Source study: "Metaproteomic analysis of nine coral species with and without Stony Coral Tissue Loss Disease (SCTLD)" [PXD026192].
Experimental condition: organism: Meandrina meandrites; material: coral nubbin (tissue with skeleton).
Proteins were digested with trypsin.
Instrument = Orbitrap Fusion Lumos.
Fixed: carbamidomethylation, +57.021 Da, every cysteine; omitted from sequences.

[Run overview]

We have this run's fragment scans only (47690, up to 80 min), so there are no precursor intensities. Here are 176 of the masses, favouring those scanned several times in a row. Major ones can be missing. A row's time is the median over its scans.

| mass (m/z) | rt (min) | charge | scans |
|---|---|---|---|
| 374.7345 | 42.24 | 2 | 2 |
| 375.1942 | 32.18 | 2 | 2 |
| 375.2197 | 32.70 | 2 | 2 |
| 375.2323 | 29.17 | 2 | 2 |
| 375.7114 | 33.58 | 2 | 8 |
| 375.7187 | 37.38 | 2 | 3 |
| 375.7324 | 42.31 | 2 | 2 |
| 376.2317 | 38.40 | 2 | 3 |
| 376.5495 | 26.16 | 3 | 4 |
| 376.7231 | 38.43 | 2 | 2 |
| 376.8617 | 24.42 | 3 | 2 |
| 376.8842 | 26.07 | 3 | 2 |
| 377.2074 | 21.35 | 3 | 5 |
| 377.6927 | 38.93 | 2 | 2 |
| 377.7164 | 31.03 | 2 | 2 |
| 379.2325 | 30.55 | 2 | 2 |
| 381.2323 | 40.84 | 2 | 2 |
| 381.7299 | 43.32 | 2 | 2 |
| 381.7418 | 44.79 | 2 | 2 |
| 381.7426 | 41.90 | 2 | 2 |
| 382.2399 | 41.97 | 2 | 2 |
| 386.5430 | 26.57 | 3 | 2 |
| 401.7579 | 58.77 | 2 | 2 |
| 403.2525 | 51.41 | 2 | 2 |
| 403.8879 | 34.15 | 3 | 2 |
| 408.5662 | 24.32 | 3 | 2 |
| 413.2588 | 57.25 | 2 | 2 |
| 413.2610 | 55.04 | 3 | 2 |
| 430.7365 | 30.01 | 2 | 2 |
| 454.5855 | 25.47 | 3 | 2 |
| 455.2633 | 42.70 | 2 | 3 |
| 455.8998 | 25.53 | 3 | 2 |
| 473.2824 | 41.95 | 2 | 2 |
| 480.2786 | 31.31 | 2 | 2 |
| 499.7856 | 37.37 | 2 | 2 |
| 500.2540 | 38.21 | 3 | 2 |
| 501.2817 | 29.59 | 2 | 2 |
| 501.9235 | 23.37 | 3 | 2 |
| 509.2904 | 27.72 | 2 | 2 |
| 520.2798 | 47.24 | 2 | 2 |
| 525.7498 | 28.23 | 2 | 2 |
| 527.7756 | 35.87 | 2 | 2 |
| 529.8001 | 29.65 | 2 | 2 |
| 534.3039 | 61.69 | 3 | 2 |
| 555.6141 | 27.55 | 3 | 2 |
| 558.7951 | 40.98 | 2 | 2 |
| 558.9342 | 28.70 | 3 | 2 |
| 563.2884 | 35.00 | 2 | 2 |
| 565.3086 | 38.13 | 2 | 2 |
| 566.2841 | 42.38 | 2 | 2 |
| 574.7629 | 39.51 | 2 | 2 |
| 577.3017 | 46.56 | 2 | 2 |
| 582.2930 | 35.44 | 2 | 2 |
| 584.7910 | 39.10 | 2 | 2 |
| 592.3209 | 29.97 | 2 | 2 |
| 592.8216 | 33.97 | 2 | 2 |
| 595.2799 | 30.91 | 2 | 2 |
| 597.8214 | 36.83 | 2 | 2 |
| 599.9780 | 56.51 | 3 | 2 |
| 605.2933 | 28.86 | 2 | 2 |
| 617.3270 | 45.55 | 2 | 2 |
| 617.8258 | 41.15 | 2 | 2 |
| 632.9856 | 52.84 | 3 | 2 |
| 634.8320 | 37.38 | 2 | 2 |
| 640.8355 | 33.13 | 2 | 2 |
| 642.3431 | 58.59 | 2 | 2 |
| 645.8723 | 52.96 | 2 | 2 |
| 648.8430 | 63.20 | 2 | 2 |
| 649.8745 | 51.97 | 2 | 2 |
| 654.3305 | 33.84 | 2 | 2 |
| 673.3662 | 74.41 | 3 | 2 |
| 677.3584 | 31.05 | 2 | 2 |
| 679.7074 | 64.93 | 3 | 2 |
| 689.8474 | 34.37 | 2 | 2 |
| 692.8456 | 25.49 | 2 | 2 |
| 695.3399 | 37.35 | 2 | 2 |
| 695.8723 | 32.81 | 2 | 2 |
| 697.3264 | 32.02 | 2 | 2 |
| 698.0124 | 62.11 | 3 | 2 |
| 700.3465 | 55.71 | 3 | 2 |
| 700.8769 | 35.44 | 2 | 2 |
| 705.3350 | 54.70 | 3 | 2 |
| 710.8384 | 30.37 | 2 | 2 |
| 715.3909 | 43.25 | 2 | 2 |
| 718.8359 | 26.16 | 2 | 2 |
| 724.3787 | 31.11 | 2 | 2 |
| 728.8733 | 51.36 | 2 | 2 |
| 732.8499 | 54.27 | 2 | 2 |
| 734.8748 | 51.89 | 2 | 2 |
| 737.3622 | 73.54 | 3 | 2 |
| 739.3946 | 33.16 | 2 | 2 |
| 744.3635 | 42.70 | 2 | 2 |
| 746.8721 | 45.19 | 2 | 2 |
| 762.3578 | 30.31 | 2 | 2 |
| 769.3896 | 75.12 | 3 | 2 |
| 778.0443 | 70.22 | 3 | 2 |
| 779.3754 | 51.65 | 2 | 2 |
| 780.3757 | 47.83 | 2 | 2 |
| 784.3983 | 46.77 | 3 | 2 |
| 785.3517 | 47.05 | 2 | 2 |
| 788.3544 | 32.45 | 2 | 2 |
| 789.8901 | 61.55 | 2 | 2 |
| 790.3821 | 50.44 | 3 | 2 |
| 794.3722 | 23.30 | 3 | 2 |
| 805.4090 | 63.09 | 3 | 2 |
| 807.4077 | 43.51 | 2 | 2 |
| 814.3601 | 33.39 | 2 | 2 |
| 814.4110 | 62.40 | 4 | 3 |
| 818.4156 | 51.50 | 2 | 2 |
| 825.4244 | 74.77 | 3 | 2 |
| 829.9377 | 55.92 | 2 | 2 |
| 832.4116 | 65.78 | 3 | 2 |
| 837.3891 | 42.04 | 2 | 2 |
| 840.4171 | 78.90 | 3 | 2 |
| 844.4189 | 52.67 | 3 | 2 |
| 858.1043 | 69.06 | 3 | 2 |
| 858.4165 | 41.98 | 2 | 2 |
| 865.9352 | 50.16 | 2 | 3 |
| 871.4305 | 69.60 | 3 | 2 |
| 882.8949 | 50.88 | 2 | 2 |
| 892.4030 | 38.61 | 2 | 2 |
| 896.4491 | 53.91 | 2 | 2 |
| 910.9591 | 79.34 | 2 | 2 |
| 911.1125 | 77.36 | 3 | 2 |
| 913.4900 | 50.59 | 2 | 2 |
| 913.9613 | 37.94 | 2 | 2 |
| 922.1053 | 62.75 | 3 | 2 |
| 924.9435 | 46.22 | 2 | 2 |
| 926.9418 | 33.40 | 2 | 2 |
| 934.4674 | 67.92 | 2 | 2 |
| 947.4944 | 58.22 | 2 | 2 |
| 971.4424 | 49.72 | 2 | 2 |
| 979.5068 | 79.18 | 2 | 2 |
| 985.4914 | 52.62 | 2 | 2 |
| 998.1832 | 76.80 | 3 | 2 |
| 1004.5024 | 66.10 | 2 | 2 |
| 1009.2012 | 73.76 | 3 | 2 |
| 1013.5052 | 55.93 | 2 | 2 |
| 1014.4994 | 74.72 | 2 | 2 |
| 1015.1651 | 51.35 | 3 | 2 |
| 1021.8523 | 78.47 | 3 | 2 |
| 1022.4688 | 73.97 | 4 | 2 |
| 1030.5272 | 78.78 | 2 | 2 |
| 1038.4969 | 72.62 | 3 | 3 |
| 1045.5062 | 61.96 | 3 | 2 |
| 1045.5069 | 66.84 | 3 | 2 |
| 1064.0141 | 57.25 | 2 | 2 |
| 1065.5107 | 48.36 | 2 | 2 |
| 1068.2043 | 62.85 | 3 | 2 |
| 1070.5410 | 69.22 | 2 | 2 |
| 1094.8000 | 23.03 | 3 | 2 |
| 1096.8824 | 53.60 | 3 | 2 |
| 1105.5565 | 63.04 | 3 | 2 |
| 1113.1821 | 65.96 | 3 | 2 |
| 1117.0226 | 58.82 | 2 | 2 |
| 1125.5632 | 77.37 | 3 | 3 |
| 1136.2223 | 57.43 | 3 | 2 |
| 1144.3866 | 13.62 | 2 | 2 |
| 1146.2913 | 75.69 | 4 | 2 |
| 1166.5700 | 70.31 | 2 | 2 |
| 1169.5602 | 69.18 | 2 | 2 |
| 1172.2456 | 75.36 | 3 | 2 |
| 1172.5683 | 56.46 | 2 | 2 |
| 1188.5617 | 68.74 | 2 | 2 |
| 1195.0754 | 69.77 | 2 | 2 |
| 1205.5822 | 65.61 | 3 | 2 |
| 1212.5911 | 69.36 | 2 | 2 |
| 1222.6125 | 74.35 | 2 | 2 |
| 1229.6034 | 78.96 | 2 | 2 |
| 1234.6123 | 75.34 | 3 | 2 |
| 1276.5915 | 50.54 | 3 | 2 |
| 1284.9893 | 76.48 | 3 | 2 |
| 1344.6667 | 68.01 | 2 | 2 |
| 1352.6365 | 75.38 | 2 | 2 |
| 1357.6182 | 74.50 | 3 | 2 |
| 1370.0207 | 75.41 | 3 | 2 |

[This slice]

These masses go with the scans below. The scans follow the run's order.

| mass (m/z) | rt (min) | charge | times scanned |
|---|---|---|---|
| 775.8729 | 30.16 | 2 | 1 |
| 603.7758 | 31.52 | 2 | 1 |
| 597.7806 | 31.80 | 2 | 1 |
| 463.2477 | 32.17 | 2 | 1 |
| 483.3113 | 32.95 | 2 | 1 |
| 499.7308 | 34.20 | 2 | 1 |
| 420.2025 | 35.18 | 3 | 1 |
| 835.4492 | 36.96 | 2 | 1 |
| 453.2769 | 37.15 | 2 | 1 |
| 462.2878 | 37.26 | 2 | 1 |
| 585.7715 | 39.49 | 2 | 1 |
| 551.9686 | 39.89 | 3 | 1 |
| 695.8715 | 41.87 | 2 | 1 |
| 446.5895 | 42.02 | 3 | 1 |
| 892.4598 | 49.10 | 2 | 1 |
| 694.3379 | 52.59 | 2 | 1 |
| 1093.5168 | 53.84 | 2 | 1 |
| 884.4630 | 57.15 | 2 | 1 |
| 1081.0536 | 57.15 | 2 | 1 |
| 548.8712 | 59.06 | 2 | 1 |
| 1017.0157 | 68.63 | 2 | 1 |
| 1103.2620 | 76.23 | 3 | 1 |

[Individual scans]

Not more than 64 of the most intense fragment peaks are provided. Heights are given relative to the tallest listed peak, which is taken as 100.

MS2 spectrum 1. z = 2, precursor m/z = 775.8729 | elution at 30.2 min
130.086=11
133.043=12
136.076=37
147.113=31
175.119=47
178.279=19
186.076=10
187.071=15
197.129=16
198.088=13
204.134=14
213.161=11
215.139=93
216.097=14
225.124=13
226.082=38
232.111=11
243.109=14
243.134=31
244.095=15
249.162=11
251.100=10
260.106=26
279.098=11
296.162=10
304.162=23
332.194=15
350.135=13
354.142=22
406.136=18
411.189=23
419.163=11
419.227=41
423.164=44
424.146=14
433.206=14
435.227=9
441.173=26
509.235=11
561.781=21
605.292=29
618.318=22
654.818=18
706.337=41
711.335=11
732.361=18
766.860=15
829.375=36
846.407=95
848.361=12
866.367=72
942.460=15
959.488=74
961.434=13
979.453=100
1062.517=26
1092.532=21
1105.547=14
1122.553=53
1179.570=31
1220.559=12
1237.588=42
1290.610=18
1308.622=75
Ion assignments:
m/z 136.076: immonium Y
m/z 175.119: y1
m/z 187.071: int. AD
m/z 215.139: a2
m/z 225.124: b2-H2O
m/z 243.134: b2
m/z 279.098: int. DY
m/z 296.162: b3-H2O
m/z 304.162: y2
m/z 350.135: int. ADY
m/z 411.189: b4-H2O
m/z 433.206: y3
m/z 561.781: y9++
m/z 618.318: y5
m/z 654.818: y11++
m/z 732.361: y6
m/z 766.860: precursor-H2O++
m/z 829.375: y7-NH3
m/z 846.407: y7
m/z 942.460: y8-NH3
m/z 959.488: y8
m/z 1105.547: y9-NH3
m/z 1122.553: y9
m/z 1220.559: y10-NH3
m/z 1237.588: y10
m/z 1290.610: y11-H2O
m/z 1308.622: y11
Top candidate: EIADYINNGKEER
Estimated confidence: 0.90

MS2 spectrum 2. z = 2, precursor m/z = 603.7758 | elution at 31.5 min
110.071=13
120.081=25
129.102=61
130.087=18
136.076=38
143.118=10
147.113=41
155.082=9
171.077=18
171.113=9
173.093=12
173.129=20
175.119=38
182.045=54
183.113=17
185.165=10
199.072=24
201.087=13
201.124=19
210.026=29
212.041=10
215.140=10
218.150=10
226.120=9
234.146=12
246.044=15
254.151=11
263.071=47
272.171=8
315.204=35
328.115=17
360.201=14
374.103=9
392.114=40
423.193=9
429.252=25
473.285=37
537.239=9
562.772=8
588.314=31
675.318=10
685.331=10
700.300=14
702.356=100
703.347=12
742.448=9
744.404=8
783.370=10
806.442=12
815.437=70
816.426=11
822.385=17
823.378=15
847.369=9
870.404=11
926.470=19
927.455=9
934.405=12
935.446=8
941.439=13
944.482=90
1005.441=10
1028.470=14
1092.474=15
Ion assignments:
m/z 175.119: y1
m/z 199.072: b2-CH4SO
m/z 263.071: b2
m/z 328.115: b3-CH4SO
m/z 360.201: y3
m/z 374.103: b3-H2O
m/z 392.114: b3
m/z 473.285: y4
m/z 588.314: y5
m/z 685.331: y6-NH3
m/z 702.356: y6
m/z 815.437: y7
m/z 926.470: y8-H2O
m/z 927.455: y8-NH3
m/z 944.482: y8
Top candidate: DM(ox)ELNDLNAR
Estimated confidence: 0.99

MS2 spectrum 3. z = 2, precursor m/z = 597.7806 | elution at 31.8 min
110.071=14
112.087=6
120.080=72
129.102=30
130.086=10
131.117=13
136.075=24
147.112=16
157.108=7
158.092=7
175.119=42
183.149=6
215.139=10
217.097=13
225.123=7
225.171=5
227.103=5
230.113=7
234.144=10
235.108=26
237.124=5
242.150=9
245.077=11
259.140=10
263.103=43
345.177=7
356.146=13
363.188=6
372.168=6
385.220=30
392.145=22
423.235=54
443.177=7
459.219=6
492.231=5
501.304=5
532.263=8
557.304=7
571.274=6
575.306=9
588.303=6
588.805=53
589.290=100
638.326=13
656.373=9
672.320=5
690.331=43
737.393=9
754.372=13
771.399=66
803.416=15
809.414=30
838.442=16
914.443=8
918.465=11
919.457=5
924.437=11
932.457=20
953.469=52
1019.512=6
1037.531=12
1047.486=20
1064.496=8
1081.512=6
Ion assignments:
m/z 120.080: immonium F
m/z 129.102: y1-H2O
m/z 130.086: y1-NH3
m/z 147.112: y1
m/z 234.144: y2
m/z 235.108: a2
m/z 263.103: b2
m/z 345.177: y3-H2O
m/z 356.146: int. PEE
m/z 363.188: y3
m/z 392.145: b3
m/z 443.177: int. PEES
m/z 492.231: y4
m/z 571.274: y5-H2O
m/z 672.320: y6-H2O
m/z 690.331: y6
m/z 803.416: y7
m/z 914.443: y8-H2O
m/z 932.457: y8
m/z 1047.486: y9
Top candidate: FDELTPEESK
Estimated confidence: 0.99

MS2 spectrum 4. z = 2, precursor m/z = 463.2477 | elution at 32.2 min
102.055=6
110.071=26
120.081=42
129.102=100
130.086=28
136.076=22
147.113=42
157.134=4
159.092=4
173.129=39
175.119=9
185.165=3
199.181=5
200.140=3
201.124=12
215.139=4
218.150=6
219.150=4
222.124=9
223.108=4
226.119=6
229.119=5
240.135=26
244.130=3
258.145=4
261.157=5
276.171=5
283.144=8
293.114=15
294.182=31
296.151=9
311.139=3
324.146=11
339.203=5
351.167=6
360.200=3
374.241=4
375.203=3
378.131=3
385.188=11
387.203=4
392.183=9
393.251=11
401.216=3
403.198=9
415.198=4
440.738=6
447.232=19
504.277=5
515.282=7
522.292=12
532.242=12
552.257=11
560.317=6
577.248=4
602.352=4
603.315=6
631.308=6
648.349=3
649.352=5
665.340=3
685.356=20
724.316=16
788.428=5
Ion assignments:
m/z 110.071: immonium H
m/z 129.102: y1-H2O
m/z 130.086: y1-NH3
m/z 147.113: y1
m/z 159.092: immonium W
m/z 244.130: y2-NH3
m/z 261.157: y2
m/z 296.151: a2
m/z 324.146: b2
m/z 374.241: y3
m/z 415.198: int. WLD
m/z 552.257: b4
m/z 602.352: y5
m/z 665.340: b5
m/z 788.428: y6
Top candidate: HWLDLNK
Estimated confidence: 0.98

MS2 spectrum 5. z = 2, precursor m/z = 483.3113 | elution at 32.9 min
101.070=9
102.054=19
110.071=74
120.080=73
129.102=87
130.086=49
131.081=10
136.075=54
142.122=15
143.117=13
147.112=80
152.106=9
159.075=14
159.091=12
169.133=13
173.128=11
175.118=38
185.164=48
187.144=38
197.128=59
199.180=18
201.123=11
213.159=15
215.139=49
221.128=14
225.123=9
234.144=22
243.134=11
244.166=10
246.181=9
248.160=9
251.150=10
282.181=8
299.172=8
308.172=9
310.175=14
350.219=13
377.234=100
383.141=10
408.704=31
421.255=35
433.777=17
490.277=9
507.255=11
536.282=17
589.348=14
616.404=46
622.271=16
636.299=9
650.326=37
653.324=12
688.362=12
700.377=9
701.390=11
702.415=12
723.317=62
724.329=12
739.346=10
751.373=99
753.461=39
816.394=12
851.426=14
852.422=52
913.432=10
Ion assignments:
m/z 110.071: immonium H
m/z 129.102: y1-H2O
m/z 130.086: y1-NH3
m/z 147.112: y1
m/z 185.164: a2
m/z 213.159: b2
m/z 215.139: y4-NH3++
m/z 246.181: y2
m/z 308.172: int. LHG
m/z 350.219: b3
m/z 377.234: y7++
m/z 421.255: int. LHGL
m/z 433.777: y8++
m/z 616.404: y6
m/z 753.461: y7
Top candidate: VLHGLLSVK
Estimated confidence: 0.95

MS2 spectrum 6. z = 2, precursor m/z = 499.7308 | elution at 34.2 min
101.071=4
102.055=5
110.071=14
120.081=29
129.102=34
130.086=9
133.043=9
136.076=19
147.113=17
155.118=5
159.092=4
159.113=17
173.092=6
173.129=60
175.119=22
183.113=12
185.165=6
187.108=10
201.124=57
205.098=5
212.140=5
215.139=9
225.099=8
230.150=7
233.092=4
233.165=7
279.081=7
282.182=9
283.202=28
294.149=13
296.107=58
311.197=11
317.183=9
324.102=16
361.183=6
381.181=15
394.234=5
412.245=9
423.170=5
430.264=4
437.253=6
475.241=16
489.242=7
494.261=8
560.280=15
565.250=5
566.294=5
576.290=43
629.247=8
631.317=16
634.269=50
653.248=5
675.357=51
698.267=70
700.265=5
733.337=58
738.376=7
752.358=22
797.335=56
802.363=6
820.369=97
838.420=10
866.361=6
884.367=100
Ion assignments:
m/z 133.043: a1
m/z 136.076: immonium Y
m/z 159.092: immonium W
m/z 175.119: y1
m/z 296.107: a2
m/z 324.102: b2
m/z 423.170: b3
m/z 475.241: y4
m/z 576.290: y5
m/z 675.357: y6
m/z 838.420: y7
Top candidate: CYVTGWGR
Estimated confidence: 0.99

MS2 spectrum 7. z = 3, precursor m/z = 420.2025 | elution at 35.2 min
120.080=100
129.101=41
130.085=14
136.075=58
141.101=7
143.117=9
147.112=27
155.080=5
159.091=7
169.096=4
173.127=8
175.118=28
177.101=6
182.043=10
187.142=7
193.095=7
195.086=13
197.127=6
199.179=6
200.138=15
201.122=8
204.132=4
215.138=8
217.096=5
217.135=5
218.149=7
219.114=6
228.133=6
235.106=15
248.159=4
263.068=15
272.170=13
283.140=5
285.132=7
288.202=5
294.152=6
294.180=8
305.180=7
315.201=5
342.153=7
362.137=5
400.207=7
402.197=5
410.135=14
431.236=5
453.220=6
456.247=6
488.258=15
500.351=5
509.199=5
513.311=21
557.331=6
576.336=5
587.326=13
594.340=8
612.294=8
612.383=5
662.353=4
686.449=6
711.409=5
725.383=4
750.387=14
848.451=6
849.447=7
Ion assignments:
m/z 120.080: immonium F
m/z 129.101: y1-H2O
m/z 130.085: y1-NH3
m/z 136.075: immonium Y
m/z 147.112: y1
m/z 195.086: int. GH
m/z 235.106: a2
m/z 263.068: int. DM(ox)
m/z 285.132: int. HF
m/z 294.152: int. VGH
m/z 294.180: y2
m/z 342.153: int. GHF
m/z 362.137: int. DM(ox)V
m/z 410.135: b3
m/z 431.236: y3
m/z 488.258: y4
m/z 509.199: b4
m/z 587.326: y5
m/z 750.387: y6
m/z 849.447: y7
Top candidate: FDM(ox)VYVGHFK
Estimated confidence: 0.95

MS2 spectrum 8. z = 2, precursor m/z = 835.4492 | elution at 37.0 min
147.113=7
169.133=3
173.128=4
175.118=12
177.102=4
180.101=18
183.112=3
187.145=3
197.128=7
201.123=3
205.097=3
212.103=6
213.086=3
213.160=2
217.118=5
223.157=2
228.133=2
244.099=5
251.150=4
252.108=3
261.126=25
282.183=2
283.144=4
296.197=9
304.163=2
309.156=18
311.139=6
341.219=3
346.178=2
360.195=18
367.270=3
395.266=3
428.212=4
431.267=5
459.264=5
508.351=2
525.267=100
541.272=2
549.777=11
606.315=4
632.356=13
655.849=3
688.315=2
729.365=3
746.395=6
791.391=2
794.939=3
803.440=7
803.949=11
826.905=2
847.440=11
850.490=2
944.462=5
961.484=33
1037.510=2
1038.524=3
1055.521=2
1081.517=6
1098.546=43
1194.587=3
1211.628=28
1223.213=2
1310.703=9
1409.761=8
Ion assignments:
m/z 175.118: y1
m/z 197.128: b2-CH4SO
m/z 212.103: int. NP
m/z 213.160: int. VL
m/z 223.157: int. LH-CO
m/z 251.150: int. LH
m/z 252.108: int. HN
m/z 261.126: b2
m/z 296.197: b3-CH4SO
m/z 346.178: int. M(ox)VV
m/z 360.195: b3
m/z 395.266: b4-CH4SO
m/z 431.267: a4
m/z 459.264: b4
m/z 508.351: b5-CH4SO
m/z 549.777: y9++
m/z 606.315: y10++
m/z 632.356: y5
m/z 655.849: y11++
m/z 729.365: y6-NH3
m/z 746.395: y6
m/z 847.440: y7
m/z 944.462: y8-NH3
m/z 961.484: y8
m/z 1081.517: y9-NH3
m/z 1098.546: y9
m/z 1194.587: y10-NH3
m/z 1211.628: y10
m/z 1310.703: y11
m/z 1409.761: y12
Top candidate: LM(ox)VVLHNTNPNFVR
Estimated confidence: 0.99

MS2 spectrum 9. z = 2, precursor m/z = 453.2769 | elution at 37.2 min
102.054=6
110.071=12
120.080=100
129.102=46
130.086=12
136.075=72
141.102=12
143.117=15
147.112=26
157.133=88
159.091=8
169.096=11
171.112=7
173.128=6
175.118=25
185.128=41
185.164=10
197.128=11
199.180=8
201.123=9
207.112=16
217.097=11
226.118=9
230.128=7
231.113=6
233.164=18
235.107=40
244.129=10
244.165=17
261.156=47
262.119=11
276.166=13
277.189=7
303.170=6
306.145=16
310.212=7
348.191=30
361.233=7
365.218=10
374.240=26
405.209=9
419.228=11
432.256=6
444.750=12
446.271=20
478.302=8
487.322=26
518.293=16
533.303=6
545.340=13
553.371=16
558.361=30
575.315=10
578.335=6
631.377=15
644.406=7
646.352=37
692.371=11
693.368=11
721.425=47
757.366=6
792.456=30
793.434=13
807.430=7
Ion assignments:
m/z 129.102: y1-H2O
m/z 130.086: y1-NH3
m/z 136.075: immonium Y
m/z 147.112: y1
m/z 157.133: a2
m/z 185.128: b2
m/z 207.112: int. AY-CO
m/z 235.107: int. AY
m/z 244.129: y2-NH3
m/z 244.165: y4++
m/z 261.156: y2
m/z 306.145: int. AYA
m/z 348.191: b3
m/z 374.240: y3
m/z 419.228: b4
m/z 487.322: y4
m/z 558.361: y5
m/z 721.425: y6
m/z 792.456: y7
Top candidate: LAYALLNK
Estimated confidence: 0.98

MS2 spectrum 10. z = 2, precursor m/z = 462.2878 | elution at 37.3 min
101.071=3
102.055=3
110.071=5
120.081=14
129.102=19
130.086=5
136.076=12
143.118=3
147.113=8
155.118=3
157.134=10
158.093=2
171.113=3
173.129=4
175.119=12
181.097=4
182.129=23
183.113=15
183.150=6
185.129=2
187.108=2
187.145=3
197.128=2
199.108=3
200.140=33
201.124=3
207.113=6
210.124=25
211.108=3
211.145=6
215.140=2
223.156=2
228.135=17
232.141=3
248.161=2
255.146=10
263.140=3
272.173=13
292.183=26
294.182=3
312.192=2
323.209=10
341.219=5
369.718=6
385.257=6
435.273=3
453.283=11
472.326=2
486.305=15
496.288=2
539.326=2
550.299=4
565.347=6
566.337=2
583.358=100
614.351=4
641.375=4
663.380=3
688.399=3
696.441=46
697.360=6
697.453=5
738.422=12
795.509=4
Ion assignments:
m/z 101.071: a1
m/z 158.093: y1-NH3
m/z 171.113: int. PT-CO
m/z 175.119: y1
m/z 181.097: int. PT-H2O
m/z 183.150: int. LP-CO
m/z 187.145: int. TI-CO
m/z 197.128: int. TI-H2O
m/z 199.108: int. PT
m/z 200.140: a2
m/z 210.124: b2-H2O
m/z 211.108: b2-NH3
m/z 211.145: int. LP
m/z 215.140: int. TI
m/z 228.135: b2
m/z 255.146: y2-NH3
m/z 272.173: y2
m/z 292.183: y5++
m/z 294.182: int. LPT-H2O
m/z 312.192: int. LPT
m/z 323.209: b3-H2O
m/z 341.219: b3
m/z 385.257: y3
m/z 453.283: precursor-H2O++
m/z 486.305: y4
m/z 539.326: b5
m/z 565.347: y5-H2O
m/z 566.337: y5-NH3
m/z 583.358: y5
m/z 696.441: y6
m/z 795.509: y7
Top candidate: QVLPTIPR
Estimated confidence: 0.99

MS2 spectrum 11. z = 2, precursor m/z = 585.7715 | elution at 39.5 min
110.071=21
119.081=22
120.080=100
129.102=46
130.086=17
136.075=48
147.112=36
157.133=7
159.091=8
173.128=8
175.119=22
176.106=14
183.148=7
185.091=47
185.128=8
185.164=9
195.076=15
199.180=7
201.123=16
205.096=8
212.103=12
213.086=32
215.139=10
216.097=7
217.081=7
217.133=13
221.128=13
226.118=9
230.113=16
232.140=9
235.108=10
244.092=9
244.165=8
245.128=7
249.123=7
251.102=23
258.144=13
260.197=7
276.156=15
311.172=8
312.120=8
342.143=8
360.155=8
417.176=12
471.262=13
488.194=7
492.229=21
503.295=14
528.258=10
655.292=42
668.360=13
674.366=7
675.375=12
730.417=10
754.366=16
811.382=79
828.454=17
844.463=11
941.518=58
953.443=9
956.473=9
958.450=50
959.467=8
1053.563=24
Ion assignments:
m/z 120.080: immonium F
m/z 129.102: y1-H2O
m/z 130.086: y1-NH3
m/z 136.075: immonium Y
m/z 147.112: y1
m/z 185.091: a2
m/z 195.076: b2-H2O
m/z 205.096: int. FG
m/z 213.086: b2
m/z 217.081: int. SE
m/z 217.133: int. PF-CO
m/z 245.128: int. PF
m/z 251.102: int. YS
m/z 258.144: y2-H2O
m/z 276.156: y2
m/z 342.143: b3-H2O
m/z 360.155: b3
m/z 417.176: b4
m/z 492.229: y4
m/z 528.258: y9++
m/z 655.292: y5
m/z 754.366: y6
m/z 811.382: y7
m/z 958.450: y8
Top candidate: DPFGVYSEEK
Estimated confidence: 0.99

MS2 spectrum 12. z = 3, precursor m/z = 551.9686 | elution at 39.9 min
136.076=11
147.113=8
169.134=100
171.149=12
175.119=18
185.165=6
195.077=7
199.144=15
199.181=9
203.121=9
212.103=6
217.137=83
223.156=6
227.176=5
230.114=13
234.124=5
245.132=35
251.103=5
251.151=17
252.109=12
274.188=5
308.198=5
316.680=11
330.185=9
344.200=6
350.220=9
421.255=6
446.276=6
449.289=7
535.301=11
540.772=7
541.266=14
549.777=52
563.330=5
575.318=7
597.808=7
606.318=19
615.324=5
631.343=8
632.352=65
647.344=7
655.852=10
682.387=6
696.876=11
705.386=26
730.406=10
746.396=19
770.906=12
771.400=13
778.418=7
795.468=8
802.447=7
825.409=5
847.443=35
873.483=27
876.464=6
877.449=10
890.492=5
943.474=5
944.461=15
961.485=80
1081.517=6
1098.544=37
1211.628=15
Relative to scan 8, the neutral mass is about 16.00 Da lighter. Shared peaks include that scan's y6, y7, y8, y9, y9++, y10, y10++ and y11++. Moved by the same mass: that scan's b2 to 245.132, b3 to 344.200.
Ion assignments:
m/z 171.149: int. VV-CO
m/z 175.119: y1
m/z 199.144: int. VV
m/z 212.103: int. NP
m/z 217.137: a2
m/z 223.156: int. LH-CO
m/z 245.132: b2
m/z 251.151: int. LH
m/z 252.109: int. HN
m/z 274.188: y2
m/z 316.680: y5++
m/z 330.185: int. MVV
m/z 344.200: b3
m/z 350.220: int. VLH
m/z 421.255: y3
m/z 449.289: int. VVLH
m/z 535.301: y4
m/z 540.772: y9-H2O++
m/z 541.266: y9-NH3++
m/z 549.777: y9++
m/z 597.808: y10-NH3++
m/z 606.318: y10++
m/z 615.324: y5-NH3
m/z 632.352: y5
m/z 647.344: y11-NH3++
m/z 655.852: y11++
m/z 696.876: y12-NH3++
m/z 705.386: y12++
m/z 746.396: y6
m/z 770.906: y13++
m/z 847.443: y7
m/z 890.492: b8-H2O
m/z 943.474: y8-H2O
m/z 944.461: y8-NH3
m/z 961.485: y8
m/z 1081.517: y9-NH3
m/z 1098.544: y9
m/z 1211.628: y10
Top candidate: LMVVLHNTNPNFVR
Estimated confidence: 0.99
Apparently also in the isolation window: TQANIEWLK (2+), giving y1 147.113, b2 230.114, y3 446.276, y4 575.318, y6 802.447, y7 873.483

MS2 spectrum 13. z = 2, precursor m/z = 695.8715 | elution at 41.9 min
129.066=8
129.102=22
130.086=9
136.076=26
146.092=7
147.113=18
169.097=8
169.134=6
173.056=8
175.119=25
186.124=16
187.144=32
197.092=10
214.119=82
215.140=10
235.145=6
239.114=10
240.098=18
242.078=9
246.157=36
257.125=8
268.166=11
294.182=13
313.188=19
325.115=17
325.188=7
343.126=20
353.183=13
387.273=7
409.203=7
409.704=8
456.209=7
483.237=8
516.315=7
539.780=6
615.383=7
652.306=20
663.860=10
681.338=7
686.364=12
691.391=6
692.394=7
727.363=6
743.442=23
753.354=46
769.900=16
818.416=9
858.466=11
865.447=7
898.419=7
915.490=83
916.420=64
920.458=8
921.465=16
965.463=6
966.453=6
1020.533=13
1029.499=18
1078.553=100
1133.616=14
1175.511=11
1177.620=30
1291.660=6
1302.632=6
Ion assignments:
m/z 129.102: y1-H2O
m/z 130.086: y1-NH3
m/z 147.113: y1
m/z 239.114: b2-H2O
m/z 240.098: b2-NH3
m/z 257.125: b2
m/z 294.182: y2
m/z 353.183: b3-NH3
m/z 483.237: b8-H2O++
m/z 539.780: b9-H2O++
m/z 686.364: precursor-H2O++
m/z 691.391: y5
m/z 692.394: y5 M+1
m/z 921.465: y7
m/z 965.463: b8-H2O
m/z 1020.533: y8
m/z 1133.616: y9
Top candidate: QQLVDDHFLFK picked at isotope +1
Estimated confidence: 0.90

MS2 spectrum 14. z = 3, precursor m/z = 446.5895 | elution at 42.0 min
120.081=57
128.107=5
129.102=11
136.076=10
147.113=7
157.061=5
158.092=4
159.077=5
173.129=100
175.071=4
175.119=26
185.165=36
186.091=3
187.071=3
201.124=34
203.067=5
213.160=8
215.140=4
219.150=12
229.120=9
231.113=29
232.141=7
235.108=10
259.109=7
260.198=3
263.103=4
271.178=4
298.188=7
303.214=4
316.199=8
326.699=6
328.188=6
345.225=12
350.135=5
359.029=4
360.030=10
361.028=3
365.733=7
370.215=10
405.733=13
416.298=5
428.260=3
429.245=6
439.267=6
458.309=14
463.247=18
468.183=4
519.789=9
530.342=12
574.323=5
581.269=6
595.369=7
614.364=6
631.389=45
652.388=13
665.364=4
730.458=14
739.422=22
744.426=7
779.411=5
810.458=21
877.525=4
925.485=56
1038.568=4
Ion assignments:
m/z 158.092: y1-NH3
m/z 159.077: int. AS
m/z 173.129: a2
m/z 175.119: y1
m/z 185.165: int. IV-CO
m/z 187.071: int. DA
m/z 201.124: b2
m/z 213.160: int. IV
m/z 229.120: int. ID
m/z 232.141: y2
m/z 298.188: y5++
m/z 326.699: y6++
m/z 328.188: int. VID
m/z 345.225: y3
m/z 370.215: y7++
m/z 405.733: y8++
m/z 458.309: y4
m/z 463.247: y9++
m/z 519.789: y10++
m/z 595.369: y5
m/z 652.388: y6
m/z 739.422: y7
m/z 810.458: y8
m/z 925.485: y9
m/z 1038.568: y10
Top candidate: SIVIDASGHLLGR
Estimated confidence: 0.99

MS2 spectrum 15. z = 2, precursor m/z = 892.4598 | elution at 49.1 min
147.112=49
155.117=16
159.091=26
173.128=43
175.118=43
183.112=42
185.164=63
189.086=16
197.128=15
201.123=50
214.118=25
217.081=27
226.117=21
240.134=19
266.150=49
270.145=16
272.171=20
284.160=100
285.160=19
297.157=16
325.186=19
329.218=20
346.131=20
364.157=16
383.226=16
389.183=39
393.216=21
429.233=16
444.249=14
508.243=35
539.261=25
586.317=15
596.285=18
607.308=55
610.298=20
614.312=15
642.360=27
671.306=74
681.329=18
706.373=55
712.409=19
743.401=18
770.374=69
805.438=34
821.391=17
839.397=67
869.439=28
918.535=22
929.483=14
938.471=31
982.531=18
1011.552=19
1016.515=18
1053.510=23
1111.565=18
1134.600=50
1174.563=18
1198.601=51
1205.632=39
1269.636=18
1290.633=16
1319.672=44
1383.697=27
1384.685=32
Ion assignments:
m/z 147.112: y1
m/z 173.128: a2
m/z 183.112: b2-H2O
m/z 201.123: b2
m/z 284.160: b3-H2O
m/z 329.218: y3-CH4SO
m/z 383.226: b4-H2O
m/z 393.216: y3
m/z 429.233: int. SELV
m/z 508.243: y4
m/z 586.317: b6
m/z 607.308: y5-CH4SO
m/z 671.306: y5
m/z 706.373: y6-CH4SO
m/z 770.374: y6
m/z 869.439: y7
m/z 982.531: y8
m/z 1111.565: y9
m/z 1134.600: y10-CH4SO
m/z 1198.601: y10
m/z 1205.632: y11-CH4SO
m/z 1269.636: y11
m/z 1383.697: y12
Top candidate: LSTVNASELVVYDM(ox)VK
Estimated confidence: 0.99

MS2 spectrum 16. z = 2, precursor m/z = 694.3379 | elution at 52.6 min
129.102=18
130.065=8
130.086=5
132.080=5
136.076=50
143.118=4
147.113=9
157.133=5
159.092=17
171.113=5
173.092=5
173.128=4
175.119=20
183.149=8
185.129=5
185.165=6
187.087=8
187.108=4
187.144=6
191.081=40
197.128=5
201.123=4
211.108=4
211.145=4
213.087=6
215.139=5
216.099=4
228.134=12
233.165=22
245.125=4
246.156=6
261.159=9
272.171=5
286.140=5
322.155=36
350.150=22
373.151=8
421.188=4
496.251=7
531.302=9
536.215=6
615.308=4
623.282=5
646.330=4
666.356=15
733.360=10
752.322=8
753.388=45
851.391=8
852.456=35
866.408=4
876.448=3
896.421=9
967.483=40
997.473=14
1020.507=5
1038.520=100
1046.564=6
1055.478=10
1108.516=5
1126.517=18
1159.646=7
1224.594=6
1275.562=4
Ion assignments:
m/z 136.076: immonium Y
m/z 143.118: int. GL-CO
m/z 159.092: immonium W
m/z 171.113: int. GL
m/z 173.128: int. LS-CO
m/z 175.119: y1
m/z 187.108: int. VS
m/z 201.123: int. LS
m/z 245.125: y2-NH3
m/z 286.140: int. ADV
m/z 322.155: a2
m/z 350.150: b2
m/z 373.151: int. WAD
m/z 421.188: b3
m/z 496.251: y4
m/z 536.215: b4
m/z 666.356: y6
m/z 753.388: y7
m/z 852.456: y8
m/z 967.483: y9
m/z 1020.507: y10-H2O
m/z 1038.520: y10
m/z 1108.516: b10-H2O
m/z 1126.517: b10
m/z 1224.594: y11
Top candidate: YWADVSGLSFSR
Estimated confidence: 0.99

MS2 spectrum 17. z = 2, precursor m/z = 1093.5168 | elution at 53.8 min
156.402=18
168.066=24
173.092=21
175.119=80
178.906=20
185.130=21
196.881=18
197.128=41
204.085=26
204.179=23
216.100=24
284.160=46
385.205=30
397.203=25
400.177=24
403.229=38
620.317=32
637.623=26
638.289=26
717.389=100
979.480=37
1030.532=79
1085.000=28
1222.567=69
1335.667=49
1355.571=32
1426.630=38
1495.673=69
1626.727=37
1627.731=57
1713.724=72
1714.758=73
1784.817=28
Ion assignments:
m/z 173.092: b2
m/z 175.119: y1
m/z 403.229: y3
m/z 717.389: y6
m/z 979.480: y8
m/z 1085.000: precursor-NH3++
Top candidate: ATLNASM(ox)CVKN(deam)FDSQVVER
Estimated confidence: 0.45
Runners-up: ATLN(deam)ASM(ox)CVKNFDSQVVER, probability 0.35; ATLNASM(ox)CVKNFDSQVVER picked at isotope +1, probability 0.05
Deamidation and a 13C precursor both add about 1 Da.

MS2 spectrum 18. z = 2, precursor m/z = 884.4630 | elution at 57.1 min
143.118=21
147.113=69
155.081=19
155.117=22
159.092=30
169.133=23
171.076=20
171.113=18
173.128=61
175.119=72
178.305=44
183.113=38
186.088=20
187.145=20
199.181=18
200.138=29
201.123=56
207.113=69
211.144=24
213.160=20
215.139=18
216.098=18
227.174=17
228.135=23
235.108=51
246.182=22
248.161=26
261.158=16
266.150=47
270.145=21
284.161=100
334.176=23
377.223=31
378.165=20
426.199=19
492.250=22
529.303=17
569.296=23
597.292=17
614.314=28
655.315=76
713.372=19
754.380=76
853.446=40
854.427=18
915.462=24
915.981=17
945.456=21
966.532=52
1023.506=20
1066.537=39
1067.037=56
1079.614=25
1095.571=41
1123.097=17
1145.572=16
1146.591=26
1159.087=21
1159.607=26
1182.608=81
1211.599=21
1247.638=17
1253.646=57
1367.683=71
Against scan 15, this peptide measures about 15.99 Da lighter. Shared peaks include scan 15's b2 and y1. Moved by the same mass: scan 15's y3 to 377.223, y4 to 492.250, y5 to 655.315, y6 to 754.380, y7 to 853.446.
Ion assignments:
m/z 147.113: y1
m/z 173.128: a2
m/z 183.113: b2-H2O
m/z 186.088: int. NA
m/z 201.123: b2
m/z 213.160: int. LV
m/z 246.182: y2
m/z 284.161: b3-H2O
m/z 377.223: y3
m/z 378.165: int. VYD
m/z 492.250: y4
m/z 569.296: b6-NH3
m/z 655.315: y5
m/z 754.380: y6
m/z 853.446: y7
m/z 966.532: y8
m/z 1095.571: y9
m/z 1182.608: y10
m/z 1253.646: y11
m/z 1367.683: y12
Top candidate: LSTVNASELVVYDMVK
Estimated confidence: 0.99

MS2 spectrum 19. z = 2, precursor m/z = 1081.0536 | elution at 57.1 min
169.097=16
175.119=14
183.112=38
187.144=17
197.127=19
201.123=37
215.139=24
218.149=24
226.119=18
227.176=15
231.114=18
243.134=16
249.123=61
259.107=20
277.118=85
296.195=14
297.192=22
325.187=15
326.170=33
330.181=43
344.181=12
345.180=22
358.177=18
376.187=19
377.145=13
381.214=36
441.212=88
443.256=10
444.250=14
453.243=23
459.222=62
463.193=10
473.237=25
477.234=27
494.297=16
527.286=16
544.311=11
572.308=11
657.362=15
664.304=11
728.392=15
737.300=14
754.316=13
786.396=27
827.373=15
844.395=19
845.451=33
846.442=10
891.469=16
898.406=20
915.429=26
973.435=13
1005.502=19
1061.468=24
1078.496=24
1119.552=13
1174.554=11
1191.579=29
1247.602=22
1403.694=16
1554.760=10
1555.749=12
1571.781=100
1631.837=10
Ion assignments:
m/z 169.097: int. PA
m/z 187.144: int. TL-CO
m/z 197.127: int. TL-H2O
m/z 201.123: y2-NH3
m/z 215.139: int. TL
m/z 218.149: y2
m/z 226.119: int. PAG
m/z 249.123: a2
m/z 259.107: b2-H2O
m/z 277.118: b2
m/z 325.187: int. PAGV
m/z 358.177: b3-H2O
m/z 376.187: b3
m/z 381.214: y3
m/z 453.243: int. PAGVQ
m/z 459.222: b4-H2O
m/z 463.193: int. NNYA
m/z 477.234: b4
m/z 494.297: y4
m/z 572.308: b5-H2O
m/z 657.362: y5
m/z 728.392: y6
m/z 786.396: y14++
m/z 891.469: y7
m/z 1005.502: y8
m/z 1119.552: y9
m/z 1247.602: y10
m/z 1403.694: y12
m/z 1554.760: y14-NH3
m/z 1571.781: y14
Top candidate: EFVTLPAGVQNNYAYIYAK
Estimated confidence: 0.99

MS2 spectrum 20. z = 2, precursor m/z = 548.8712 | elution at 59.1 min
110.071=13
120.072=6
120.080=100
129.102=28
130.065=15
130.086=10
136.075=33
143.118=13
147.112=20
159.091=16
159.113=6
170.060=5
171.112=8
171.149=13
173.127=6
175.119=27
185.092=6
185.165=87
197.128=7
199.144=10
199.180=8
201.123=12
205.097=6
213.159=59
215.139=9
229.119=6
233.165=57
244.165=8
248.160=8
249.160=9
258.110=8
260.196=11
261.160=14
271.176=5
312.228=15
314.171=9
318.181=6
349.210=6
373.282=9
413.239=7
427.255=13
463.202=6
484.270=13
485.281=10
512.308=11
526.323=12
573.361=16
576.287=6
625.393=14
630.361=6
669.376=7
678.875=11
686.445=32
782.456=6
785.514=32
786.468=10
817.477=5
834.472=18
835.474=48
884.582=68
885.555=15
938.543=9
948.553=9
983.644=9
Ion assignments:
m/z 129.102: y1-H2O
m/z 130.086: y1-NH3
m/z 147.112: y1
m/z 185.165: a2
m/z 213.159: b2
m/z 260.196: y2
m/z 312.228: b3
m/z 314.171: int. LAE
m/z 373.282: y3
m/z 413.239: int. VLAE
m/z 427.255: int. LAEL
m/z 573.361: y5
m/z 686.445: y6
m/z 785.514: y7
m/z 884.582: y8
m/z 983.644: y9
Top candidate: IVVVLAELIK
Estimated confidence: 0.99

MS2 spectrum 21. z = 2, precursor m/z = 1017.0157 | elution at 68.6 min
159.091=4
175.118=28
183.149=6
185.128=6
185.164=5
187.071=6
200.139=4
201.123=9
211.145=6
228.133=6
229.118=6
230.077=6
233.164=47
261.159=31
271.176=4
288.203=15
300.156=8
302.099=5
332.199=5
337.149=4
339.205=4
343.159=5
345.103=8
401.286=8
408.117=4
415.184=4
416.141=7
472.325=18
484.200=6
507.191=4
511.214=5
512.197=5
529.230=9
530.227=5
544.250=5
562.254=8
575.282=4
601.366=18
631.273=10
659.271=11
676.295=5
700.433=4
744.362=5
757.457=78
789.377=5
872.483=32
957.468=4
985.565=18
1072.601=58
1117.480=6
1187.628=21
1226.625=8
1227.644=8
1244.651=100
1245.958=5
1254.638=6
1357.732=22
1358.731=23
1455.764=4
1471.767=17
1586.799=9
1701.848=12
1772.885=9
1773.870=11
Ion assignments:
m/z 175.118: y1
m/z 185.128: int. LA
m/z 187.071: int. AD
m/z 200.139: int. NL-CO
m/z 201.123: int. SL
m/z 228.133: int. NL
m/z 229.118: int. LD
m/z 230.077: int. DN
m/z 233.164: a2
m/z 261.159: b2
m/z 271.176: y2-NH3
m/z 288.203: y2
m/z 300.156: int. LAD
m/z 302.099: int. ADD
m/z 332.199: b3
m/z 343.159: int. DNL
m/z 345.103: int. DDN
m/z 401.286: y3
m/z 415.184: int. LADD
m/z 416.141: int. ADDN
m/z 472.325: y4
m/z 562.254: b5
m/z 601.366: y5
m/z 659.271: b6-NH3
m/z 676.295: b6
m/z 700.433: y6
m/z 757.457: y7
m/z 789.377: b7
m/z 872.483: y8
m/z 985.565: y9
m/z 1072.601: y10
m/z 1187.628: y11
m/z 1226.625: y12-H2O
m/z 1244.651: y12
m/z 1357.732: y13
m/z 1358.731: y13 M+1
m/z 1471.767: y14
m/z 1586.799: y15
m/z 1701.848: y16
m/z 1772.885: y17
Top candidate: FLADDNLGDSLDGVEALIR
Estimated confidence: 0.99

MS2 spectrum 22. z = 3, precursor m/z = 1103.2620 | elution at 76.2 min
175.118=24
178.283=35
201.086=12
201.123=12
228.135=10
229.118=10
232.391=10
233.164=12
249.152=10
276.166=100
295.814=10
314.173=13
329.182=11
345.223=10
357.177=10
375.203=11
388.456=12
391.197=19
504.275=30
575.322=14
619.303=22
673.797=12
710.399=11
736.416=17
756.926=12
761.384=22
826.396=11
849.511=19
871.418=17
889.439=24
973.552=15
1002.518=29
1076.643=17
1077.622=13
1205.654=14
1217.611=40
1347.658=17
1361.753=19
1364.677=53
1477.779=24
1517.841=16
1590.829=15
Ion assignments:
m/z 175.118: y1
m/z 201.086: int. AE
m/z 201.123: int. DI-CO
m/z 228.135: int. IN
m/z 229.118: int. DI
m/z 233.164: a2
m/z 276.166: y2
m/z 329.182: int. NTI
m/z 357.177: int. NIE
m/z 375.203: int. LFN
m/z 391.197: y3
m/z 504.275: y4
m/z 619.303: y5
m/z 736.416: b6
m/z 761.384: y7
m/z 849.511: b7
m/z 871.418: y8-H2O
m/z 889.439: y8
m/z 1002.518: y9
m/z 1076.643: b9
m/z 1205.654: b10
m/z 1217.611: y11
m/z 1347.658: y12-NH3
m/z 1361.753: b12
m/z 1364.677: y12
m/z 1477.779: y13
m/z 1517.841: b14
m/z 1590.829: y14
Top candidate: LFQPHLINIEGVGVAELLFNTIQAADIDTR
Estimated confidence: 0.99

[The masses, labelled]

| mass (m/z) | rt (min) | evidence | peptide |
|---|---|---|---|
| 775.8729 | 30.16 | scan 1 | EIADYINNGKEER |
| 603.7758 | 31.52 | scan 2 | DM(ox)ELNDLNAR |
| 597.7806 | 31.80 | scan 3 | FDELTPEESK |
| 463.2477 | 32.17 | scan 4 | HWLDLNK |
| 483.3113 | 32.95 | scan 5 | VLHGLLSVK |
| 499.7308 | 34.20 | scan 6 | CYVTGWGR |
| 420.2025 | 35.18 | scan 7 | FDM(ox)VYVGHFK |
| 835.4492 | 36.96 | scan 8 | LM(ox)VVLHNTNPNFVR |
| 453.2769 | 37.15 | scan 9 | LAYALLNK |
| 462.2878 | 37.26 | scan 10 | QVLPTIPR |
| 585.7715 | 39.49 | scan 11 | DPFGVYSEEK |
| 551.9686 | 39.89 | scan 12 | LMVVLHNTNPNFVR |
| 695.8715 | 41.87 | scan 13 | QQLVDDHFLFK picked at isotope +1 |
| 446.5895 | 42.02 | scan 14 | SIVIDASGHLLGR |
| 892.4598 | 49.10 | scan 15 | LSTVNASELVVYDM(ox)VK |
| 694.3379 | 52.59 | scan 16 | YWADVSGLSFSR |
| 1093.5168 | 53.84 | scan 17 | ATLNASM(ox)CVKN(deam)FDSQVVER (uncertain) |
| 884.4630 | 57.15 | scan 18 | LSTVNASELVVYDMVK |
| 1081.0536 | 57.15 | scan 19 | EFVTLPAGVQNNYAYIYAK |
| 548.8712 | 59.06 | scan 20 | IVVVLAELIK |
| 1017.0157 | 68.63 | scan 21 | FLADDNLGDSLDGVEALIR |
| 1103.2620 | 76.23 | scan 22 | LFQPHLINIEGVGVAELLFNTIQAADIDTR |